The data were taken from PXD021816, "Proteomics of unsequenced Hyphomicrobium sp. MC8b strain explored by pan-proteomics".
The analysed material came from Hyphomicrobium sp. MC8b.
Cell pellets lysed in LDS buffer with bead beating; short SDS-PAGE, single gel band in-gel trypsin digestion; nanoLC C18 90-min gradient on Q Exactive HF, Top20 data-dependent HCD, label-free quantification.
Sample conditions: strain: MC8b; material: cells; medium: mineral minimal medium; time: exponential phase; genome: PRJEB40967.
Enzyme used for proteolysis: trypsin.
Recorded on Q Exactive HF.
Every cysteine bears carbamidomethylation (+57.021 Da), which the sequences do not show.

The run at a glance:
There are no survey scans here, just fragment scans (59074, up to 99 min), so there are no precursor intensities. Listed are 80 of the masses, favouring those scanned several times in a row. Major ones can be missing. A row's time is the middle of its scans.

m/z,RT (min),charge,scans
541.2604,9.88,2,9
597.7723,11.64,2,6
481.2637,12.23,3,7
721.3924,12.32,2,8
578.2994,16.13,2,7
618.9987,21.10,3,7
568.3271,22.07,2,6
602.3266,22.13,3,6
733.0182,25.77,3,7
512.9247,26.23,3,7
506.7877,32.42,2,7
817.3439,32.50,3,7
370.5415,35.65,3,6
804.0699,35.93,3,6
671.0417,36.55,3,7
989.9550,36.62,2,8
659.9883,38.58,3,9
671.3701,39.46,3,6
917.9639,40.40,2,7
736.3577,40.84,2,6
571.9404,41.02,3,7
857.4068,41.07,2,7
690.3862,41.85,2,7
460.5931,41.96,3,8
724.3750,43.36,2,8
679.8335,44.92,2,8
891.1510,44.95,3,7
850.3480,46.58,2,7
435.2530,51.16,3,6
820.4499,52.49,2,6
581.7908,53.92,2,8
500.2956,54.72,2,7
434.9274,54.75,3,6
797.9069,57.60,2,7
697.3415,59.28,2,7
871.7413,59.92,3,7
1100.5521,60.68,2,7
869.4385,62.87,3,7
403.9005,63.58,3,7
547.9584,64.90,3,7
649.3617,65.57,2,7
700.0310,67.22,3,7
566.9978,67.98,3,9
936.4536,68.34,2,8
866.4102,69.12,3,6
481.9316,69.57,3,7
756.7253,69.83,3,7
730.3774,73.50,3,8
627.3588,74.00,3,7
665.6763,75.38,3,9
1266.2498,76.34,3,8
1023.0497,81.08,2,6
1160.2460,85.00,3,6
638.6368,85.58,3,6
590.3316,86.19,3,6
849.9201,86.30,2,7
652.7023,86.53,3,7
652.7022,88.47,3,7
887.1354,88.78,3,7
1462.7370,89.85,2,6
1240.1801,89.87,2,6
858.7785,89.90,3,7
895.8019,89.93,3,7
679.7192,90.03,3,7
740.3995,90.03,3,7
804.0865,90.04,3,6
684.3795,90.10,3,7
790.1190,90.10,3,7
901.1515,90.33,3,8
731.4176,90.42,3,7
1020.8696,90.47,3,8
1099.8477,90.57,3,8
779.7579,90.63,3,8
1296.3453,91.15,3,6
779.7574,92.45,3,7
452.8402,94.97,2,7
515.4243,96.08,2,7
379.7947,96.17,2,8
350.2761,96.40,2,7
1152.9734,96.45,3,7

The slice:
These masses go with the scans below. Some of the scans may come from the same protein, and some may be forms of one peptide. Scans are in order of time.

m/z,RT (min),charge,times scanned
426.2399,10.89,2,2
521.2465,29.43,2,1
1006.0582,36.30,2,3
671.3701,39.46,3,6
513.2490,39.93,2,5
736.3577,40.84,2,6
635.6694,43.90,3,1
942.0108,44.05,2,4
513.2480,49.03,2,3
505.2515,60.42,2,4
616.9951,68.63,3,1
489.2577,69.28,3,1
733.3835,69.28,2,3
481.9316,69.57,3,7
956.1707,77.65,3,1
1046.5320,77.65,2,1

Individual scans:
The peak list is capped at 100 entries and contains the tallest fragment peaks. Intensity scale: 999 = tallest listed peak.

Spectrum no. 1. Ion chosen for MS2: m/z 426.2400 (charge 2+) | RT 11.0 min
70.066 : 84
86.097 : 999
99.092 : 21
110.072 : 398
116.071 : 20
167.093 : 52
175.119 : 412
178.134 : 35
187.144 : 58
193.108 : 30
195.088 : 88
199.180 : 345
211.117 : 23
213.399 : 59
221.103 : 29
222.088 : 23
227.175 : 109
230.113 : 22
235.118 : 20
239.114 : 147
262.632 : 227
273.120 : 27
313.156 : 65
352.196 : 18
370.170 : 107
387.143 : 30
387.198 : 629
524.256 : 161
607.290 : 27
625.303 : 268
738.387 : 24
Putative peptide: LLTHPDR
Match probability: 99%
Fragment assignments: 175.12 [y1], 387.20 [y3], 524.26 [y4], 262.63 [y4²⁺], 625.30 [y5], 313.16 [y5²⁺], 738.39 [y6], 227.18 [b2], 273.12 [y2-NH3], 370.17 [y3-NH3], 607.29 [y5-H2O], 199.18 [a2], 211.12 [int. TH-CO], 221.10 [int. TH-H2O], 235.12 [int. HP], 239.11 [int. TH], 352.20 [int. LTH], 70.07 [imm. P], 86.10 [imm. L/I], 110.07 [imm. H]

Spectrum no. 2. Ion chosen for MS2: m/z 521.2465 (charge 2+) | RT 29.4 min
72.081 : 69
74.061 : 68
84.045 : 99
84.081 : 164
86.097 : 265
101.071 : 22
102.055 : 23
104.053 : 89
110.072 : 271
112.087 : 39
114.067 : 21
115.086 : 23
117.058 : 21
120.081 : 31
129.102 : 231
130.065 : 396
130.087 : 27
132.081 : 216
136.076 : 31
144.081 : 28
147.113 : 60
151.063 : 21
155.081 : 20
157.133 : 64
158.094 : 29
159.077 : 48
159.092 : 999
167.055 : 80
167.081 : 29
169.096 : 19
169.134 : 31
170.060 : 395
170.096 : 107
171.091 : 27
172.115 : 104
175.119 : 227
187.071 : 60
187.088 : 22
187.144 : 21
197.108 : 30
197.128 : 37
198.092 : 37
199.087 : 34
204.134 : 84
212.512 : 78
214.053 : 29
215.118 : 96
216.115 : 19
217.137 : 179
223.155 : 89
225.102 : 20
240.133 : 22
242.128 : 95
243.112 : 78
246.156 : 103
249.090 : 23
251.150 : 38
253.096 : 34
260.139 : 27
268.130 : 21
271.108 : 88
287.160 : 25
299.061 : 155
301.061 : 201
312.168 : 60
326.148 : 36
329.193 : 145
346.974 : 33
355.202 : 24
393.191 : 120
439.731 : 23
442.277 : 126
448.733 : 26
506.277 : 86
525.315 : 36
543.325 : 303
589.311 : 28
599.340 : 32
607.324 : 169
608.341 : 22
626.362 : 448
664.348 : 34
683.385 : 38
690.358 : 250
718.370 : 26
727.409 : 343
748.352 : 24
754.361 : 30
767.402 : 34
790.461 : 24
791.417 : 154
Putative peptide: WTM(+15.99)TIM(+15.99)AR
Match probability: 99%
Fragment assignments: 175.12 [y1], 246.16 [y2], 393.19 [y3], 506.28 [y4], 607.32 [y5], 754.36 [y6], 158.09 [y1-NH3], 329.19 [y3-CH4SO], 442.28 [y4-CH4SO], 543.33 [y5-CH4SO], 589.31 [y5-H2O], 690.36 [y6-CH4SO], 260.14 [a2], 74.06 [imm. T], 86.10 [imm. L/I], 104.05 [imm. M], 112.09 [imm. R-NH3], 159.09 [imm. W]

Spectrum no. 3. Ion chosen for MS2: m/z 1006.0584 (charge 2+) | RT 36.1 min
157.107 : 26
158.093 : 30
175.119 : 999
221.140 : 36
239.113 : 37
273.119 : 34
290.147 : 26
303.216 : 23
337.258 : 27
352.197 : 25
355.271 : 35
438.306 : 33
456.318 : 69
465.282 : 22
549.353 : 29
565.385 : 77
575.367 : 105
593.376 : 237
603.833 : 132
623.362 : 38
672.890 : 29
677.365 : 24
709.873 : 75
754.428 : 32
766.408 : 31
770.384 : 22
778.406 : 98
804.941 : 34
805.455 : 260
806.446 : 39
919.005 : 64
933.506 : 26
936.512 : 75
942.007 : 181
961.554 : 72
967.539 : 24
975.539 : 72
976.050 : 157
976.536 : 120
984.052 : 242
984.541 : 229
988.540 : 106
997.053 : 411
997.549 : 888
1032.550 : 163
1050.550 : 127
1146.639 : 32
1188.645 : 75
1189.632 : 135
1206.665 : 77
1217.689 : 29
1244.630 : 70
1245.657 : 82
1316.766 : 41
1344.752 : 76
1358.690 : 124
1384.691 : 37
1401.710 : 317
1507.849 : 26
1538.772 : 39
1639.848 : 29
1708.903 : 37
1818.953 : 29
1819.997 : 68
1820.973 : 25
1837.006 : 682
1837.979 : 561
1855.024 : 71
Putative peptide: KLLTHPDRNGIVYTLDR
Match probability: 99%
Fragment assignments: 175.12 [y1], 290.15 [y2], 766.41 [y6], 936.51 [y8], 1050.55 [y9], 1206.67 [y10], 603.83 [y10²⁺], 709.87 [y12²⁺], 778.41 [y13²⁺], 942.01 [y16²⁺], 355.27 [b3], 456.32 [b4], 593.38 [b5], 805.46 [b7], 961.55 [b8], 623.36 [b11²⁺], 1344.75 [b12], 672.89 [b12²⁺], 1507.85 [b13], 754.43 [b13²⁺], 804.94 [b14²⁺], 1837.01 [b16], 919.01 [b16²⁺], 157.11 [y1-H2O], 158.09 [y1-NH3], 273.12 [y2-NH3], 1032.55 [y9-H2O], 1188.65 [y10-H2O], 1189.63 [y10-NH3], 1401.71 [y12-NH3], 1538.77 [y13-NH3], 1639.85 [y14-NH3], 933.51 [y16-NH3²⁺], 337.26 [b3-H2O], 438.31 [b4-H2O], 575.37 [b5-H2O], 1818.95 [b16-H2O], 1820.00 [b16-NH3], 565.39 [a5], 997.05 [precursor-H2O²⁺], 997.55 [precursor-NH3²⁺], 239.11 [int. TH], 352.20 [int. LTH], 465.28 [int. LLTH]

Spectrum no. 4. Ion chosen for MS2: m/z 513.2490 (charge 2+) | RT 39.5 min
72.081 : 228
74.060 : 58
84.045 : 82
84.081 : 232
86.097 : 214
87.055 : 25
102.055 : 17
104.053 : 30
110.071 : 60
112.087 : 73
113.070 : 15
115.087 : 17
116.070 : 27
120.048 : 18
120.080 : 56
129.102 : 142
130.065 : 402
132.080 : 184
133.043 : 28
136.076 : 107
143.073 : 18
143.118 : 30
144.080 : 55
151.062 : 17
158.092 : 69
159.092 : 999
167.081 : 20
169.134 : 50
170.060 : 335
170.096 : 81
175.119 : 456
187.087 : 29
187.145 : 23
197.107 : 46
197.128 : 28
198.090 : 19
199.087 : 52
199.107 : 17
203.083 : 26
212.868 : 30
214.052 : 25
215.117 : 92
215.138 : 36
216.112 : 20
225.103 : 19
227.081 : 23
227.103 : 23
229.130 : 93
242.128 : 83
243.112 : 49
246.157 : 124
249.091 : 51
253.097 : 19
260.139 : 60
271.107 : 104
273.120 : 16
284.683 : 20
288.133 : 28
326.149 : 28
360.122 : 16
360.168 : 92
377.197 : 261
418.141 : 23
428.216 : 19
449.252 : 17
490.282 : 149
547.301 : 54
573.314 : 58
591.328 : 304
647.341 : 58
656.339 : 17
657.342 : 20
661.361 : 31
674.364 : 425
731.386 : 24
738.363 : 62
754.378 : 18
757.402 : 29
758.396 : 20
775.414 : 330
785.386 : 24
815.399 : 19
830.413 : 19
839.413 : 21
Relative to scan 2, this peptide measures about 15.99 Da lighter. Recurring here: that scan's y1 and y2. Moved by the same mass: scan 2's y3 to 377.20, y4 to 490.28, y5 to 591.33, y6 to 738.36.
Putative peptide: WTM(+15.99)TIMAR
Match probability: 99%
Fragment assignments: 175.12 [y1], 246.16 [y2], 377.20 [y3], 490.28 [y4], 591.33 [y5], 738.36 [y6], 839.41 [y7], 288.13 [b2], 158.09 [y1-NH3], 229.13 [y2-NH3], 360.17 [y3-NH3], 573.31 [y5-H2O], 674.36 [y6-CH4SO], 775.41 [y7-CH4SO], 260.14 [a2], 187.15 [int. TI-CO], 197.13 [int. TI-H2O], 203.08 [int. MA], 215.14 [int. TI], 249.09 [int. TM(+15.99)], 74.06 [imm. T], 86.10 [imm. L/I], 104.05 [imm. M], 112.09 [imm. R-NH3], 159.09 [imm. W]

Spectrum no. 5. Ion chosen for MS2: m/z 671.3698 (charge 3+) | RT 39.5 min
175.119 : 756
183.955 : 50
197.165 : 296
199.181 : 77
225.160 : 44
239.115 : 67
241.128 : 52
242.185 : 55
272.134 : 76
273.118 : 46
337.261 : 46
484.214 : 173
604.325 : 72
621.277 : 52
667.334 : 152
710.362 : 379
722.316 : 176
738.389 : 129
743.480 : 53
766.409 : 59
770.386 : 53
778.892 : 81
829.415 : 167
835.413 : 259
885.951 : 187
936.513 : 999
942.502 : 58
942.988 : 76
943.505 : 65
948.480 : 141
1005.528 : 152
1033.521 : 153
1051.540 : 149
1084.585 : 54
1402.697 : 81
Against scan 3, the neutral mass is about 0.99 Da heavier. The peaks in common include scan 3's y1, y6 and y8. Moved by the same mass, divided by the ion's charge: that scan's y9 to 1051.54, y10²⁺ to 604.33, y12²⁺ to 710.36, y13²⁺ to 778.89, y16²⁺ to 942.50.
Putative peptide: KLLTHPDRN(+0.98)GIVYTLDR
Match probability: 98%
Fragment assignments: 175.12 [y1], 667.33 [y5], 766.41 [y6], 936.51 [y8], 1051.54 [y9], 604.33 [y10²⁺], 710.36 [y12²⁺], 778.89 [y13²⁺], 829.42 [y14²⁺], 885.95 [y15²⁺], 942.50 [y16²⁺], 242.19 [b2], 272.13 [y2-H2O], 273.12 [y2-NH3], 1033.52 [y9-H2O], 1402.70 [y12-NH3], 770.39 [y13-NH3²⁺], 225.16 [b2-NH3], 337.26 [b3-H2O], 239.12 [int. TH], 484.21 [int. PDRN(+0.98)]

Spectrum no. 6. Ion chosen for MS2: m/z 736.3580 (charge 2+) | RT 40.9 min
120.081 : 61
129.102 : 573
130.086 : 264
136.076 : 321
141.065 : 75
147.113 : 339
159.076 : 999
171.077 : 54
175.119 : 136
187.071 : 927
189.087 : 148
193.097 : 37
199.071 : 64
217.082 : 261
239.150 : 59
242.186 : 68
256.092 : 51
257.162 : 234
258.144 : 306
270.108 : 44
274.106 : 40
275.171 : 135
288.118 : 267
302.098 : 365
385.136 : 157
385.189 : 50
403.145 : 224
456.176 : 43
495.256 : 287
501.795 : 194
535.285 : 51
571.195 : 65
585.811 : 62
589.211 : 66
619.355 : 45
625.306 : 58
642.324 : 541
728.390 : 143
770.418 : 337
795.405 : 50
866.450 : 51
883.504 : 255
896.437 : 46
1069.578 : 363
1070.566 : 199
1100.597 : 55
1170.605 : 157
Putative peptide: DADTGT(+27.99)LKFGYQK
Match probability: 90%
Fragment assignments: 147.11 [y1], 275.17 [y2], 495.26 [y4], 642.32 [y5], 770.42 [y6], 883.50 [y7], 535.29 [y9²⁺], 1170.61 [y10], 585.81 [y10²⁺], 187.07 [b2], 302.10 [b3], 403.15 [b4], 589.21 [b6], 129.10 [y1-H2O], 130.09 [y1-NH3], 257.16 [y2-H2O], 258.14 [y2-NH3], 385.14 [b4-H2O], 571.20 [b6-H2O], 159.08 [a2], 274.11 [a3], 189.09 [int. DT-CO], 199.07 [int. DT-H2O], 217.08 [int. DT], 242.19 [int. LK], 270.11 [int. ADT-H2O], 288.12 [int. ADT], 120.08 [imm. F], 136.08 [imm. Y]

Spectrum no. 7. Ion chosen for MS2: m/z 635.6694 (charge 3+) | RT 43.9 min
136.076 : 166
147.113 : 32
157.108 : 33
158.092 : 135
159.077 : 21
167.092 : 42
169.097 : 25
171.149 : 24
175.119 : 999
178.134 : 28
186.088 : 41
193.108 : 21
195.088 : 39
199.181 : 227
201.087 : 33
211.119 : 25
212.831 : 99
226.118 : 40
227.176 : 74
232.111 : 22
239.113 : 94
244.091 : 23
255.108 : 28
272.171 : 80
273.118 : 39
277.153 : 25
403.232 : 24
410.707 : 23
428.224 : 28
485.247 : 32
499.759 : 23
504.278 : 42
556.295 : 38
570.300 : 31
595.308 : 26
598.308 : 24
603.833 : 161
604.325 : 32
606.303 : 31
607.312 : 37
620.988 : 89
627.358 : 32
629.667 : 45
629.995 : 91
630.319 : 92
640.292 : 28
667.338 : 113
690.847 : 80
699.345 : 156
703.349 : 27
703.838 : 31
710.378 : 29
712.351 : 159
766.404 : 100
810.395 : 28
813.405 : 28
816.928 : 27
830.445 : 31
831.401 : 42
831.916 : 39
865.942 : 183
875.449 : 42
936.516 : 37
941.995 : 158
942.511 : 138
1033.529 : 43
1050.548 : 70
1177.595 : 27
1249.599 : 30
Relative to scan 3, this peptide measures about 106.12 Da lighter. Shared peaks include scan 3's y1, y6, y8, y9 and y10²⁺. Moved by the same mass, divided by the ion's charge: that scan's b7 to 699.35 (b6 here), b11²⁺ to 570.30 (b10²⁺ here), b16²⁺ to 865.94 (b15²⁺ here).
Putative peptide: LLTHPDRNGIVYTLDR with a sodium ion in place of a proton (+21.982 Da) (unlocalised)
Match probability: 90%
Fragment assignments: 175.12 [y1], 403.23 [y3], 504.28 [y4], 667.34 [y5], 766.40 [y6], 936.52 [y8], 1050.55 [y9], 603.83 [y10²⁺], 227.18 [b2], 699.35 [b6], 428.22 [b7²⁺], 485.25 [b8²⁺], 570.30 [b10²⁺], 865.94 [b15²⁺], 157.11 [y1-H2O], 158.09 [y1-NH3], 273.12 [y2-NH3], 1033.53 [y9-NH3], 712.35 [y12-NH3²⁺], 831.40 [y14-NH3²⁺], 199.18 [a2], 629.67 [precursor-H2O³⁺], 630.00 [precursor-NH3³⁺], 211.12 [int. TH-CO], 239.11 [int. TH], 136.08 [imm. Y]

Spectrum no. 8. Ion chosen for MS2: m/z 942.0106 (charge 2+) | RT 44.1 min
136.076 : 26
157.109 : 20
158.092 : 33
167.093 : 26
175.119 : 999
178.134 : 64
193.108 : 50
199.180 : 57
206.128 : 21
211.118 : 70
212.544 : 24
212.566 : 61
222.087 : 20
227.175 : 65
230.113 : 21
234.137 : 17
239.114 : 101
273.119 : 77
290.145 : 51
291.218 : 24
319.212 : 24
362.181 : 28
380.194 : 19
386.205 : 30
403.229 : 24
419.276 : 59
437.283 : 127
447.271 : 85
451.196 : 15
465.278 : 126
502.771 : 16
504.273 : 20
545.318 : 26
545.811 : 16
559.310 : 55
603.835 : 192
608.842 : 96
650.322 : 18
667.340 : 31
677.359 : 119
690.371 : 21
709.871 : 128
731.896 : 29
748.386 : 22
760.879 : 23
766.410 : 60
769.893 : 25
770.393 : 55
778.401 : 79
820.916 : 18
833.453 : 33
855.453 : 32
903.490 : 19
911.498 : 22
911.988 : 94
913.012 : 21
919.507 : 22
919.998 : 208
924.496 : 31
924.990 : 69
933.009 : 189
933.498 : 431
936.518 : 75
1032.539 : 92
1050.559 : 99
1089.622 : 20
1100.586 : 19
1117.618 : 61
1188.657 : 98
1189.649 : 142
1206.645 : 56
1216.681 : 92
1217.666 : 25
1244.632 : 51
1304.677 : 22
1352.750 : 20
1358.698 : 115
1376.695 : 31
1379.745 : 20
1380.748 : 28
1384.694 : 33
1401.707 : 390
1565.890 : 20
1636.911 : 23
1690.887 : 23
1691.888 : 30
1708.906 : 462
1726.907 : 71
Relative to scan 7, this peptide measures about 21.98 Da lighter. The peaks in common include scan 7's y1, y3, y4, y5, y6, y8, y9 and y10²⁺. Shifted by that mass, divided by the ion's charge: that scan's b6 to 677.36, b10²⁺ to 559.31.
Putative peptide: LLTHPDRNGIVYTLDR
Match probability: 99%
Fragment assignments: 175.12 [y1], 290.15 [y2], 403.23 [y3], 504.27 [y4], 667.34 [y5], 766.41 [y6], 936.52 [y8], 1050.56 [y9], 1206.65 [y10], 603.84 [y10²⁺], 709.87 [y12²⁺], 778.40 [y13²⁺], 227.18 [b2], 465.28 [b4], 677.36 [b6], 833.45 [b7], 502.77 [b9²⁺], 1117.62 [b10], 559.31 [b10²⁺], 1216.68 [b11], 608.84 [b11²⁺], 1379.75 [b12], 690.37 [b12²⁺], 1708.91 [b15], 157.11 [y1-H2O], 158.09 [y1-NH3], 273.12 [y2-NH3], 386.21 [y3-NH3], 650.32 [y5-NH3], 748.39 [y6-H2O], 1032.54 [y9-H2O], 1188.66 [y10-H2O], 1189.65 [y10-NH3], 1304.68 [y11-NH3], 1401.71 [y12-NH3], 769.89 [y13-NH3²⁺], 447.27 [b4-H2O], 1100.59 [b10-NH3], 731.90 [b13-H2O²⁺], 1690.89 [b15-H2O], 1691.89 [b15-NH3], 199.18 [a2], 437.28 [a4], 1089.62 [a10], 933.01 [precursor-H2O²⁺], 933.50 [precursor-NH3²⁺], 211.12 [int. TH-CO], 239.11 [int. TH], 451.20 [int. THPD], 136.08 [imm. Y], 1380.75 [b12 13C]

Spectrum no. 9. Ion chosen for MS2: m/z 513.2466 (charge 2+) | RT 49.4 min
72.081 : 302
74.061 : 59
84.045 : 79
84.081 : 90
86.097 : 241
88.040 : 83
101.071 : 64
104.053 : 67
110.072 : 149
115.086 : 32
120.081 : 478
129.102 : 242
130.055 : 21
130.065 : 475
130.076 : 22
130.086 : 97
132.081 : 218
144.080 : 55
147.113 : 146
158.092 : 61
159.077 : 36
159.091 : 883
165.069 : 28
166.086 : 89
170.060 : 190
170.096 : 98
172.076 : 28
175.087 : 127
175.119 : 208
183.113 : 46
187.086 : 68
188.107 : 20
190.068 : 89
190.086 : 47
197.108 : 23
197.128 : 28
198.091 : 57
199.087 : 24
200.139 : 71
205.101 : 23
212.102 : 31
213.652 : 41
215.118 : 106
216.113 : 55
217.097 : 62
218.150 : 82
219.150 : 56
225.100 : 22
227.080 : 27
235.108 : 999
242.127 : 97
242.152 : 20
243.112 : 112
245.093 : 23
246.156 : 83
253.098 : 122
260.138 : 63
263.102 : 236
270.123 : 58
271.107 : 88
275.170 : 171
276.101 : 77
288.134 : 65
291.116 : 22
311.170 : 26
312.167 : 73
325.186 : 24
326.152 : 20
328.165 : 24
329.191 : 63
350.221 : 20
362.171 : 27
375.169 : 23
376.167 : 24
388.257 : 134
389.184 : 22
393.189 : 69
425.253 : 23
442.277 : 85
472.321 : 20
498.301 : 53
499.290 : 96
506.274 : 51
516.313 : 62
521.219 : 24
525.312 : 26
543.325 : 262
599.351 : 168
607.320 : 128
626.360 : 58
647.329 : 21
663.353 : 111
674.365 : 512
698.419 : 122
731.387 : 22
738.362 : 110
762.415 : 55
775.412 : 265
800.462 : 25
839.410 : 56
Same precursor as scan 4, but 10 min later. A modification may sit on another residue here, which would move the fragments between the two sites. Recurring here: that scan's b2, y1, y2, y6 and y7.
Putative peptide: WTMTIM(+15.99)AR
Match probability: 90%
Fragment assignments: 175.12 [y1], 246.16 [y2], 393.19 [y3], 506.27 [y4], 607.32 [y5], 738.36 [y6], 839.41 [y7], 288.13 [b2], 158.09 [y1-NH3], 329.19 [y3-CH4SO], 376.17 [y3-NH3], 442.28 [y4-CH4SO], 543.33 [y5-CH4SO], 674.37 [y6-CH4SO], 775.41 [y7-CH4SO], 270.12 [b2-H2O], 260.14 [a2], 362.17 [int. TIM(+15.99)], 74.06 [imm. T], 86.10 [imm. L/I], 104.05 [imm. M], 159.09 [imm. W]

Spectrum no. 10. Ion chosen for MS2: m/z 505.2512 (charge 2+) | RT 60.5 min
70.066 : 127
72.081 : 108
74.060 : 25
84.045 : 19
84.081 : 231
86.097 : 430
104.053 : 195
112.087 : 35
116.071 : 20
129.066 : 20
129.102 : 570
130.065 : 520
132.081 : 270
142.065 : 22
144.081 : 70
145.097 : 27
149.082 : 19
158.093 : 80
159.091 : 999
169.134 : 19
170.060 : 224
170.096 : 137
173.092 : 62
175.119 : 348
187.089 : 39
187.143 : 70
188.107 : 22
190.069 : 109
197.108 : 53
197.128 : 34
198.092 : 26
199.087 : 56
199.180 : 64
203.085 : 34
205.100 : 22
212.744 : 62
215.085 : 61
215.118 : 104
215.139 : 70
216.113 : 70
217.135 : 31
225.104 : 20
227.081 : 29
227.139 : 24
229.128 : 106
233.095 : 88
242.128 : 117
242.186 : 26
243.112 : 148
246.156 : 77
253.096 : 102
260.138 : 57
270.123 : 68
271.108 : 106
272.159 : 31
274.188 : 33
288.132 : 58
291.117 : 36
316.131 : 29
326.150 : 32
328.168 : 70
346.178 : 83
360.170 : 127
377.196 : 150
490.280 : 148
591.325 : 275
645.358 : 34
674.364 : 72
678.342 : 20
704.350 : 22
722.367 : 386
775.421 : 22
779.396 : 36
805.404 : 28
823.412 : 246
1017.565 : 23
Relative to scan 9, this peptide measures about 15.99 Da lighter. The peaks in common include that scan's b2, y1 and y2. Moved by the same mass: scan 9's y3 to 377.20, y4 to 490.28, y5 to 591.33, y6 to 722.37, y7 to 823.41.
Putative peptide: WTMTIMAR
Match probability: 99%
Fragment assignments: 175.12 [y1], 246.16 [y2], 377.20 [y3], 490.28 [y4], 591.33 [y5], 722.37 [y6], 823.41 [y7], 288.13 [b2], 158.09 [y1-NH3], 229.13 [y2-NH3], 360.17 [y3-NH3], 704.35 [y6-H2O], 805.40 [y7-H2O], 270.12 [b2-H2O], 260.14 [a2], 187.14 [int. TI-CO], 197.13 [int. TI-H2O], 203.09 [int. MA], 205.10 [int. TM-CO], 215.09 [int. TM-H2O], 215.14 [int. TI], 233.10 [int. TM], 328.17 [int. MTI-H2O], 346.18 [int. MTI], 74.06 [imm. T], 86.10 [imm. L/I], 104.05 [imm. M], 112.09 [imm. R-NH3], 159.09 [imm. W]

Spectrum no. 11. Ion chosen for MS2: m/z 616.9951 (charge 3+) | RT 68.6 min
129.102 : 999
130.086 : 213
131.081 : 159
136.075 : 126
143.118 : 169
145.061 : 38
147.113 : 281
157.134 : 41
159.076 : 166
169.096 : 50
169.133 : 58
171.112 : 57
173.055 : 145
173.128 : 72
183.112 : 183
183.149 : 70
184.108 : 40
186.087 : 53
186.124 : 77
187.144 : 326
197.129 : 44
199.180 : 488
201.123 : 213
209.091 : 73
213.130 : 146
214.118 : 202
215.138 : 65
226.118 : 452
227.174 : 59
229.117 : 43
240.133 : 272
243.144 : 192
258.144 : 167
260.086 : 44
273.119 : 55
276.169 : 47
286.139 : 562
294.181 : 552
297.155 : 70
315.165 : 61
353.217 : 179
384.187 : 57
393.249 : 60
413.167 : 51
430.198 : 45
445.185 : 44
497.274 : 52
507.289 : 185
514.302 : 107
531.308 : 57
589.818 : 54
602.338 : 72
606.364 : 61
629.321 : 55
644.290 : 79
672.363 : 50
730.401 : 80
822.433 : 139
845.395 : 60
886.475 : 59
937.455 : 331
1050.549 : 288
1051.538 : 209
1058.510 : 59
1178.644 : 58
Putative peptide: GDLISANKLDDTVNVFK
Match probability: 99%
Fragment assignments: 147.11 [y1], 294.18 [y2], 393.25 [y3], 197.13 [y3²⁺], 507.29 [y4], 606.36 [y5], 822.43 [y7], 937.46 [y8], 1050.55 [y9], 1178.64 [y10], 589.82 [y10²⁺], 173.06 [b2], 286.14 [b3], 129.10 [y1-H2O], 130.09 [y1-NH3], 276.17 [y2-H2O], 145.06 [a2], 258.14 [a3], 273.12 [int. SAN], 297.16 [int. TVN-H2O], 315.17 [int. TVN]

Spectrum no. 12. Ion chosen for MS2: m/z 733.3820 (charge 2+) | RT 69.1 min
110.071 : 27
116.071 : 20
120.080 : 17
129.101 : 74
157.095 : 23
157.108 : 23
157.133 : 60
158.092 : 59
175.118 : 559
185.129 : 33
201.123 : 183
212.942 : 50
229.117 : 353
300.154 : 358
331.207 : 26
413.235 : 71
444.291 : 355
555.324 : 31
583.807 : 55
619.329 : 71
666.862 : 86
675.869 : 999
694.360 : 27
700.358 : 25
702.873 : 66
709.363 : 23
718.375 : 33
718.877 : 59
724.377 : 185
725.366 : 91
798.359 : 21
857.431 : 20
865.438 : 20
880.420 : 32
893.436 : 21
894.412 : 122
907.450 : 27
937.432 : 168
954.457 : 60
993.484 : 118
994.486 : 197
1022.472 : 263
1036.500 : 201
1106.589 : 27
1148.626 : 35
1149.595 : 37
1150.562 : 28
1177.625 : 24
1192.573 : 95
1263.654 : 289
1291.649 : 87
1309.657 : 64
Putative peptide: DIAIVGSSGAELGVR, carrying a sodium ion in place of a proton (+21.982 Da) at an undetermined site
Match probability: 45%
Also possible: DLAIVGSSGAELGVR, carrying a sodium ion in place of a proton (+21.982 Da) at an undetermined site (45%)
Fragment assignments, assuming the first: 175.12 [y1], 331.21 [y3], 444.29 [y4], 954.46 [y10], 583.81 [y12²⁺], 619.33 [y13²⁺], 675.87 [y14²⁺], 229.12 [b2], 300.15 [b3], 413.24 [b4], 1022.47 [b11], 1192.57 [b13], 1291.65 [b14], 157.11 [y1-H2O], 158.09 [y1-NH3], 937.43 [y10-NH3], 1036.50 [y11-NH3], 666.86 [y14-H2O²⁺], 201.12 [a2], 1263.65 [a14], 724.38 [precursor-H2O²⁺], 129.10 [int. VG-CO], 157.10 [int. VG], 157.13 [int. IA-CO], 185.13 [int. IA]

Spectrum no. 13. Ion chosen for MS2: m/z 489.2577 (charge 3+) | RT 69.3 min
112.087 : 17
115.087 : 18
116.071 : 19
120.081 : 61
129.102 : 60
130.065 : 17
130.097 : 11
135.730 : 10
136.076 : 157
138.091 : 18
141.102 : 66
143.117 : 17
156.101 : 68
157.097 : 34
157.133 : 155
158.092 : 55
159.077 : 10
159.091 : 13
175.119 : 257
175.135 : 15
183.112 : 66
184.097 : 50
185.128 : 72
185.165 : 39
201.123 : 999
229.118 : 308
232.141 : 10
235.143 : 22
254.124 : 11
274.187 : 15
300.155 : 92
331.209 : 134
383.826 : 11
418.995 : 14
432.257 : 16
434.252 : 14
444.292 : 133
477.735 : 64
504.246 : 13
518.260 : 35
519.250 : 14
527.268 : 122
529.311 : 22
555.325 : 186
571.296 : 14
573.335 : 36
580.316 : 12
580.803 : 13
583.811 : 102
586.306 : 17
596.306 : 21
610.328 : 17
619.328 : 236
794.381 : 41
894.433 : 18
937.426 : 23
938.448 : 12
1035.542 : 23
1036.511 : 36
Putative peptide: DIAIVGSSGAELGVR + a sodium ion in place of a proton (+21.982 Da) (site open)
Match probability: 45%
Also possible: DLAIVGSSGAELGVR plus a sodium ion in place of a proton (+21.982 Da), site not determined (45%)
Fragment assignments, assuming the first: 175.12 [y1], 274.19 [y2], 331.21 [y3], 444.29 [y4], 477.74 [y10²⁺], 527.27 [y11²⁺], 583.81 [y12²⁺], 619.33 [y13²⁺], 229.12 [b2], 300.16 [b3], 158.09 [y1-NH3], 937.43 [y10-NH3], 1036.51 [y11-NH3], 518.26 [y11-H2O²⁺], 610.33 [y13-H2O²⁺], 201.12 [a2], 129.10 [int. VG-CO], 157.10 [int. VG], 157.13 [int. IA-CO], 185.13 [int. IA], 112.09 [imm. R-NH3]

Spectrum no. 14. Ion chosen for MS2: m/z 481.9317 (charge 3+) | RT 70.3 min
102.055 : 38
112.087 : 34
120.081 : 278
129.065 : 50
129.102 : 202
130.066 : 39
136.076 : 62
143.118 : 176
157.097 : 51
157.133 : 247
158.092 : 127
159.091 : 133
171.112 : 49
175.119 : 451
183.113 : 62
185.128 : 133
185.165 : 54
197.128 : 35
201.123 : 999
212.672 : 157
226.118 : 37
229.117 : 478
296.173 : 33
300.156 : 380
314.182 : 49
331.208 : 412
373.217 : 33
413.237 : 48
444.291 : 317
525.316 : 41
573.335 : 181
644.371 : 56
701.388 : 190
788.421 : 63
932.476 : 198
Putative peptide: DIAIVGSSGAELGVR
Match probability: 50%
Also possible: DLAIVGSSGAELGVR (50%)
Fragment assignments, assuming the first: 175.12 [y1], 331.21 [y3], 444.29 [y4], 573.34 [y5], 644.37 [y6], 701.39 [y7], 788.42 [y8], 932.48 [y10], 229.12 [b2], 300.16 [b3], 413.24 [b4], 158.09 [y1-NH3], 314.18 [y3-NH3], 201.12 [a2], 129.07 [int. GA], 129.10 [int. VG-CO], 143.12 [int. LG-CO], 157.10 [int. VG], 157.13 [int. IA-CO], 171.11 [int. LG], 185.13 [int. IA], 102.06 [imm. E], 112.09 [imm. R-NH3]

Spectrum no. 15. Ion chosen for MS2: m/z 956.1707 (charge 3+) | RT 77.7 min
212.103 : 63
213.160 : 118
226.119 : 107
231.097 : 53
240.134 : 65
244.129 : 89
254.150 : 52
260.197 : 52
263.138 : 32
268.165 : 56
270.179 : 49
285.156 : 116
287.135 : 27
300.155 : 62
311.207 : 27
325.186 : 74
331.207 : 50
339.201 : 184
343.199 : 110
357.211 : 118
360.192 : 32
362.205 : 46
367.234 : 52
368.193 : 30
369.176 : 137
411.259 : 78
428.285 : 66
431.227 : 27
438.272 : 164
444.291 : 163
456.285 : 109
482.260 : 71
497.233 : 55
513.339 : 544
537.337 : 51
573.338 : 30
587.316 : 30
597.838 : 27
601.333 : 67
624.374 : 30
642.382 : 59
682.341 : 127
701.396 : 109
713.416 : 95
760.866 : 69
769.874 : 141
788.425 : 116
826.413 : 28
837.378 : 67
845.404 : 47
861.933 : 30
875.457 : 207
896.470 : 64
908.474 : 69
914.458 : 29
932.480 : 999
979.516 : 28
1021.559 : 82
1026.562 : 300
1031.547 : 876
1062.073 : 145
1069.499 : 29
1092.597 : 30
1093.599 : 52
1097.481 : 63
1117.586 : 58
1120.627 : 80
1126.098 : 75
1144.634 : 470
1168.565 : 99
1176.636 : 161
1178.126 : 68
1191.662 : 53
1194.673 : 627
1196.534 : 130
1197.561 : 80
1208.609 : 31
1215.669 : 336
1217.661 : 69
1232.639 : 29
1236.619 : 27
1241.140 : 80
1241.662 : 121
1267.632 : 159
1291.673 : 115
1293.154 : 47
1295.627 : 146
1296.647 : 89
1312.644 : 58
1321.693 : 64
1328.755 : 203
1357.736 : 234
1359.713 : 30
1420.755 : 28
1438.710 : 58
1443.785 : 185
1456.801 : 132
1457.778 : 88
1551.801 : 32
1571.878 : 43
Putative peptide: no confident match

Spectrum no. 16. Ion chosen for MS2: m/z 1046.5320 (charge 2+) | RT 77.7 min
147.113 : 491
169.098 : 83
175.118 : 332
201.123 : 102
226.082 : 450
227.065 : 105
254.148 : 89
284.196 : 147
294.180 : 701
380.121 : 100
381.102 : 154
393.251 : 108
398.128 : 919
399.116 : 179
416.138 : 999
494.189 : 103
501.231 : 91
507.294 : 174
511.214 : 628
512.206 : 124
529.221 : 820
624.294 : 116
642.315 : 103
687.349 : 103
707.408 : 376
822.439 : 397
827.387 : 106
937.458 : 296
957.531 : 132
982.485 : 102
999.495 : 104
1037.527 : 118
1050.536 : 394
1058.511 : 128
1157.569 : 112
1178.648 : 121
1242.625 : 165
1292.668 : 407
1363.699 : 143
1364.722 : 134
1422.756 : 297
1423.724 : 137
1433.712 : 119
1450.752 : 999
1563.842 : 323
Compared with scan 11, the neutral mass is about 243.09 Da heavier. Shared peaks include that scan's y1, y2, y3, y4, y7, y8, y9 and y10. Shifted by that mass: scan 11's b2 to 416.14 (b4 here), b3 to 529.22 (b5 here).
Putative peptide: ENGDLISANKLDDTVNVFK
Match probability: 99%
Fragment assignments: 147.11 [y1], 294.18 [y2], 393.25 [y3], 507.29 [y4], 707.41 [y6], 822.44 [y7], 937.46 [y8], 1050.54 [y9], 1178.65 [y10], 1292.67 [y11], 1363.70 [y12], 1450.75 [y13], 1563.84 [y14], 416.14 [b4], 529.22 [b5], 642.32 [b6], 1433.71 [y13-NH3], 226.08 [b2-H2O], 227.07 [b2-NH3], 398.13 [b4-H2O], 399.12 [b4-NH3], 511.21 [b5-H2O], 512.21 [b5-NH3], 624.29 [b6-H2O], 501.23 [a5], 1037.53 [precursor-H2O²⁺], 201.12 [int. IS]

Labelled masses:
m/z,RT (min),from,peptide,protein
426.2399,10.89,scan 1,LLTHPDR,Methanol dehydrogenase (Cytochrome) large subunit apoprotein (A0A1I7NHC5)
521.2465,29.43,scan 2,WTM(+15.99)TIM(+15.99)AR,Methanol dehydrogenase (Cytochrome) large subunit apoprotein (A0A1I7NHC5)
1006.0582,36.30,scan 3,KLLTHPDRNGIVYTLDR,Methanol dehydrogenase (Cytochrome) large subunit apoprotein (A0A1I7NHC5)
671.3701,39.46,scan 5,KLLTHPDRN(+0.98)GIVYTLDR,Methanol dehydrogenase (Cytochrome) large subunit apoprotein (A0A1I7NHC5)
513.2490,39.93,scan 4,WTM(+15.99)TIMAR,Methanol dehydrogenase (Cytochrome) large subunit apoprotein (A0A1I7NHC5)
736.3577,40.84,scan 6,DADTGT(+27.99)LKFGYQK,Methanol dehydrogenase (Cytochrome) large subunit apoprotein (A0A1I7NHC5)
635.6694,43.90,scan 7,LLTHPDRNGIVYTLDR + a sodium ion in place of a proton (+21.982 Da) (site open),Methanol dehydrogenase (Cytochrome) large subunit apoprotein (A0A1I7NHC5)
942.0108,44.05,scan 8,LLTHPDRNGIVYTLDR,Methanol dehydrogenase (Cytochrome) large subunit apoprotein (A0A1I7NHC5)
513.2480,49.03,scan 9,WTMTIM(+15.99)AR,Methanol dehydrogenase (Cytochrome) large subunit apoprotein (A0A1I7NHC5)
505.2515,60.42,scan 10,WTMTIMAR,Methanol dehydrogenase (Cytochrome) large subunit apoprotein (A0A1I7NHC5)
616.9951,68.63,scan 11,GDLISANKLDDTVNVFK,Methanol dehydrogenase (Cytochrome) large subunit apoprotein (A0A1I7NHC5)
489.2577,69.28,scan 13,DIAIVGSSGAELGVR + a sodium ion in place of a proton (+21.982 Da) (site open) (I or L uncertain),Methanol dehydrogenase (Cytochrome) large subunit apoprotein (A0A1I7NHC5)
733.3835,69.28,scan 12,"DIAIVGSSGAELGVR, carrying a sodium ion in place of a proton (+21.982 Da) at an undetermined site (I or L uncertain)",Methanol dehydrogenase (Cytochrome) large subunit apoprotein (A0A1I7NHC5)
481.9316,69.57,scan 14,DIAIVGSSGAELGVR (I or L uncertain),Methanol dehydrogenase (Cytochrome) large subunit apoprotein (A0A1I7NHC5)
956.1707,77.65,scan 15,no label,-
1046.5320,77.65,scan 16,ENGDLISANKLDDTVNVFK,Methanol dehydrogenase (Cytochrome) large subunit apoprotein (A0A1I7NHC5)

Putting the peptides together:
- Scans 1, 2, 3, 4, 5, 6, 7, 8, 9, 10, 11, 12, 13, 14 and 16: 8 peptides of Methanol dehydrogenase (Cytochrome) large subunit apoprotein (SAMN04488557_2193, A0A1I7NHC5, Hyphomicrobium facile). These scans cover residues 199-213, 308-328 and 356-391 of its 629 residues.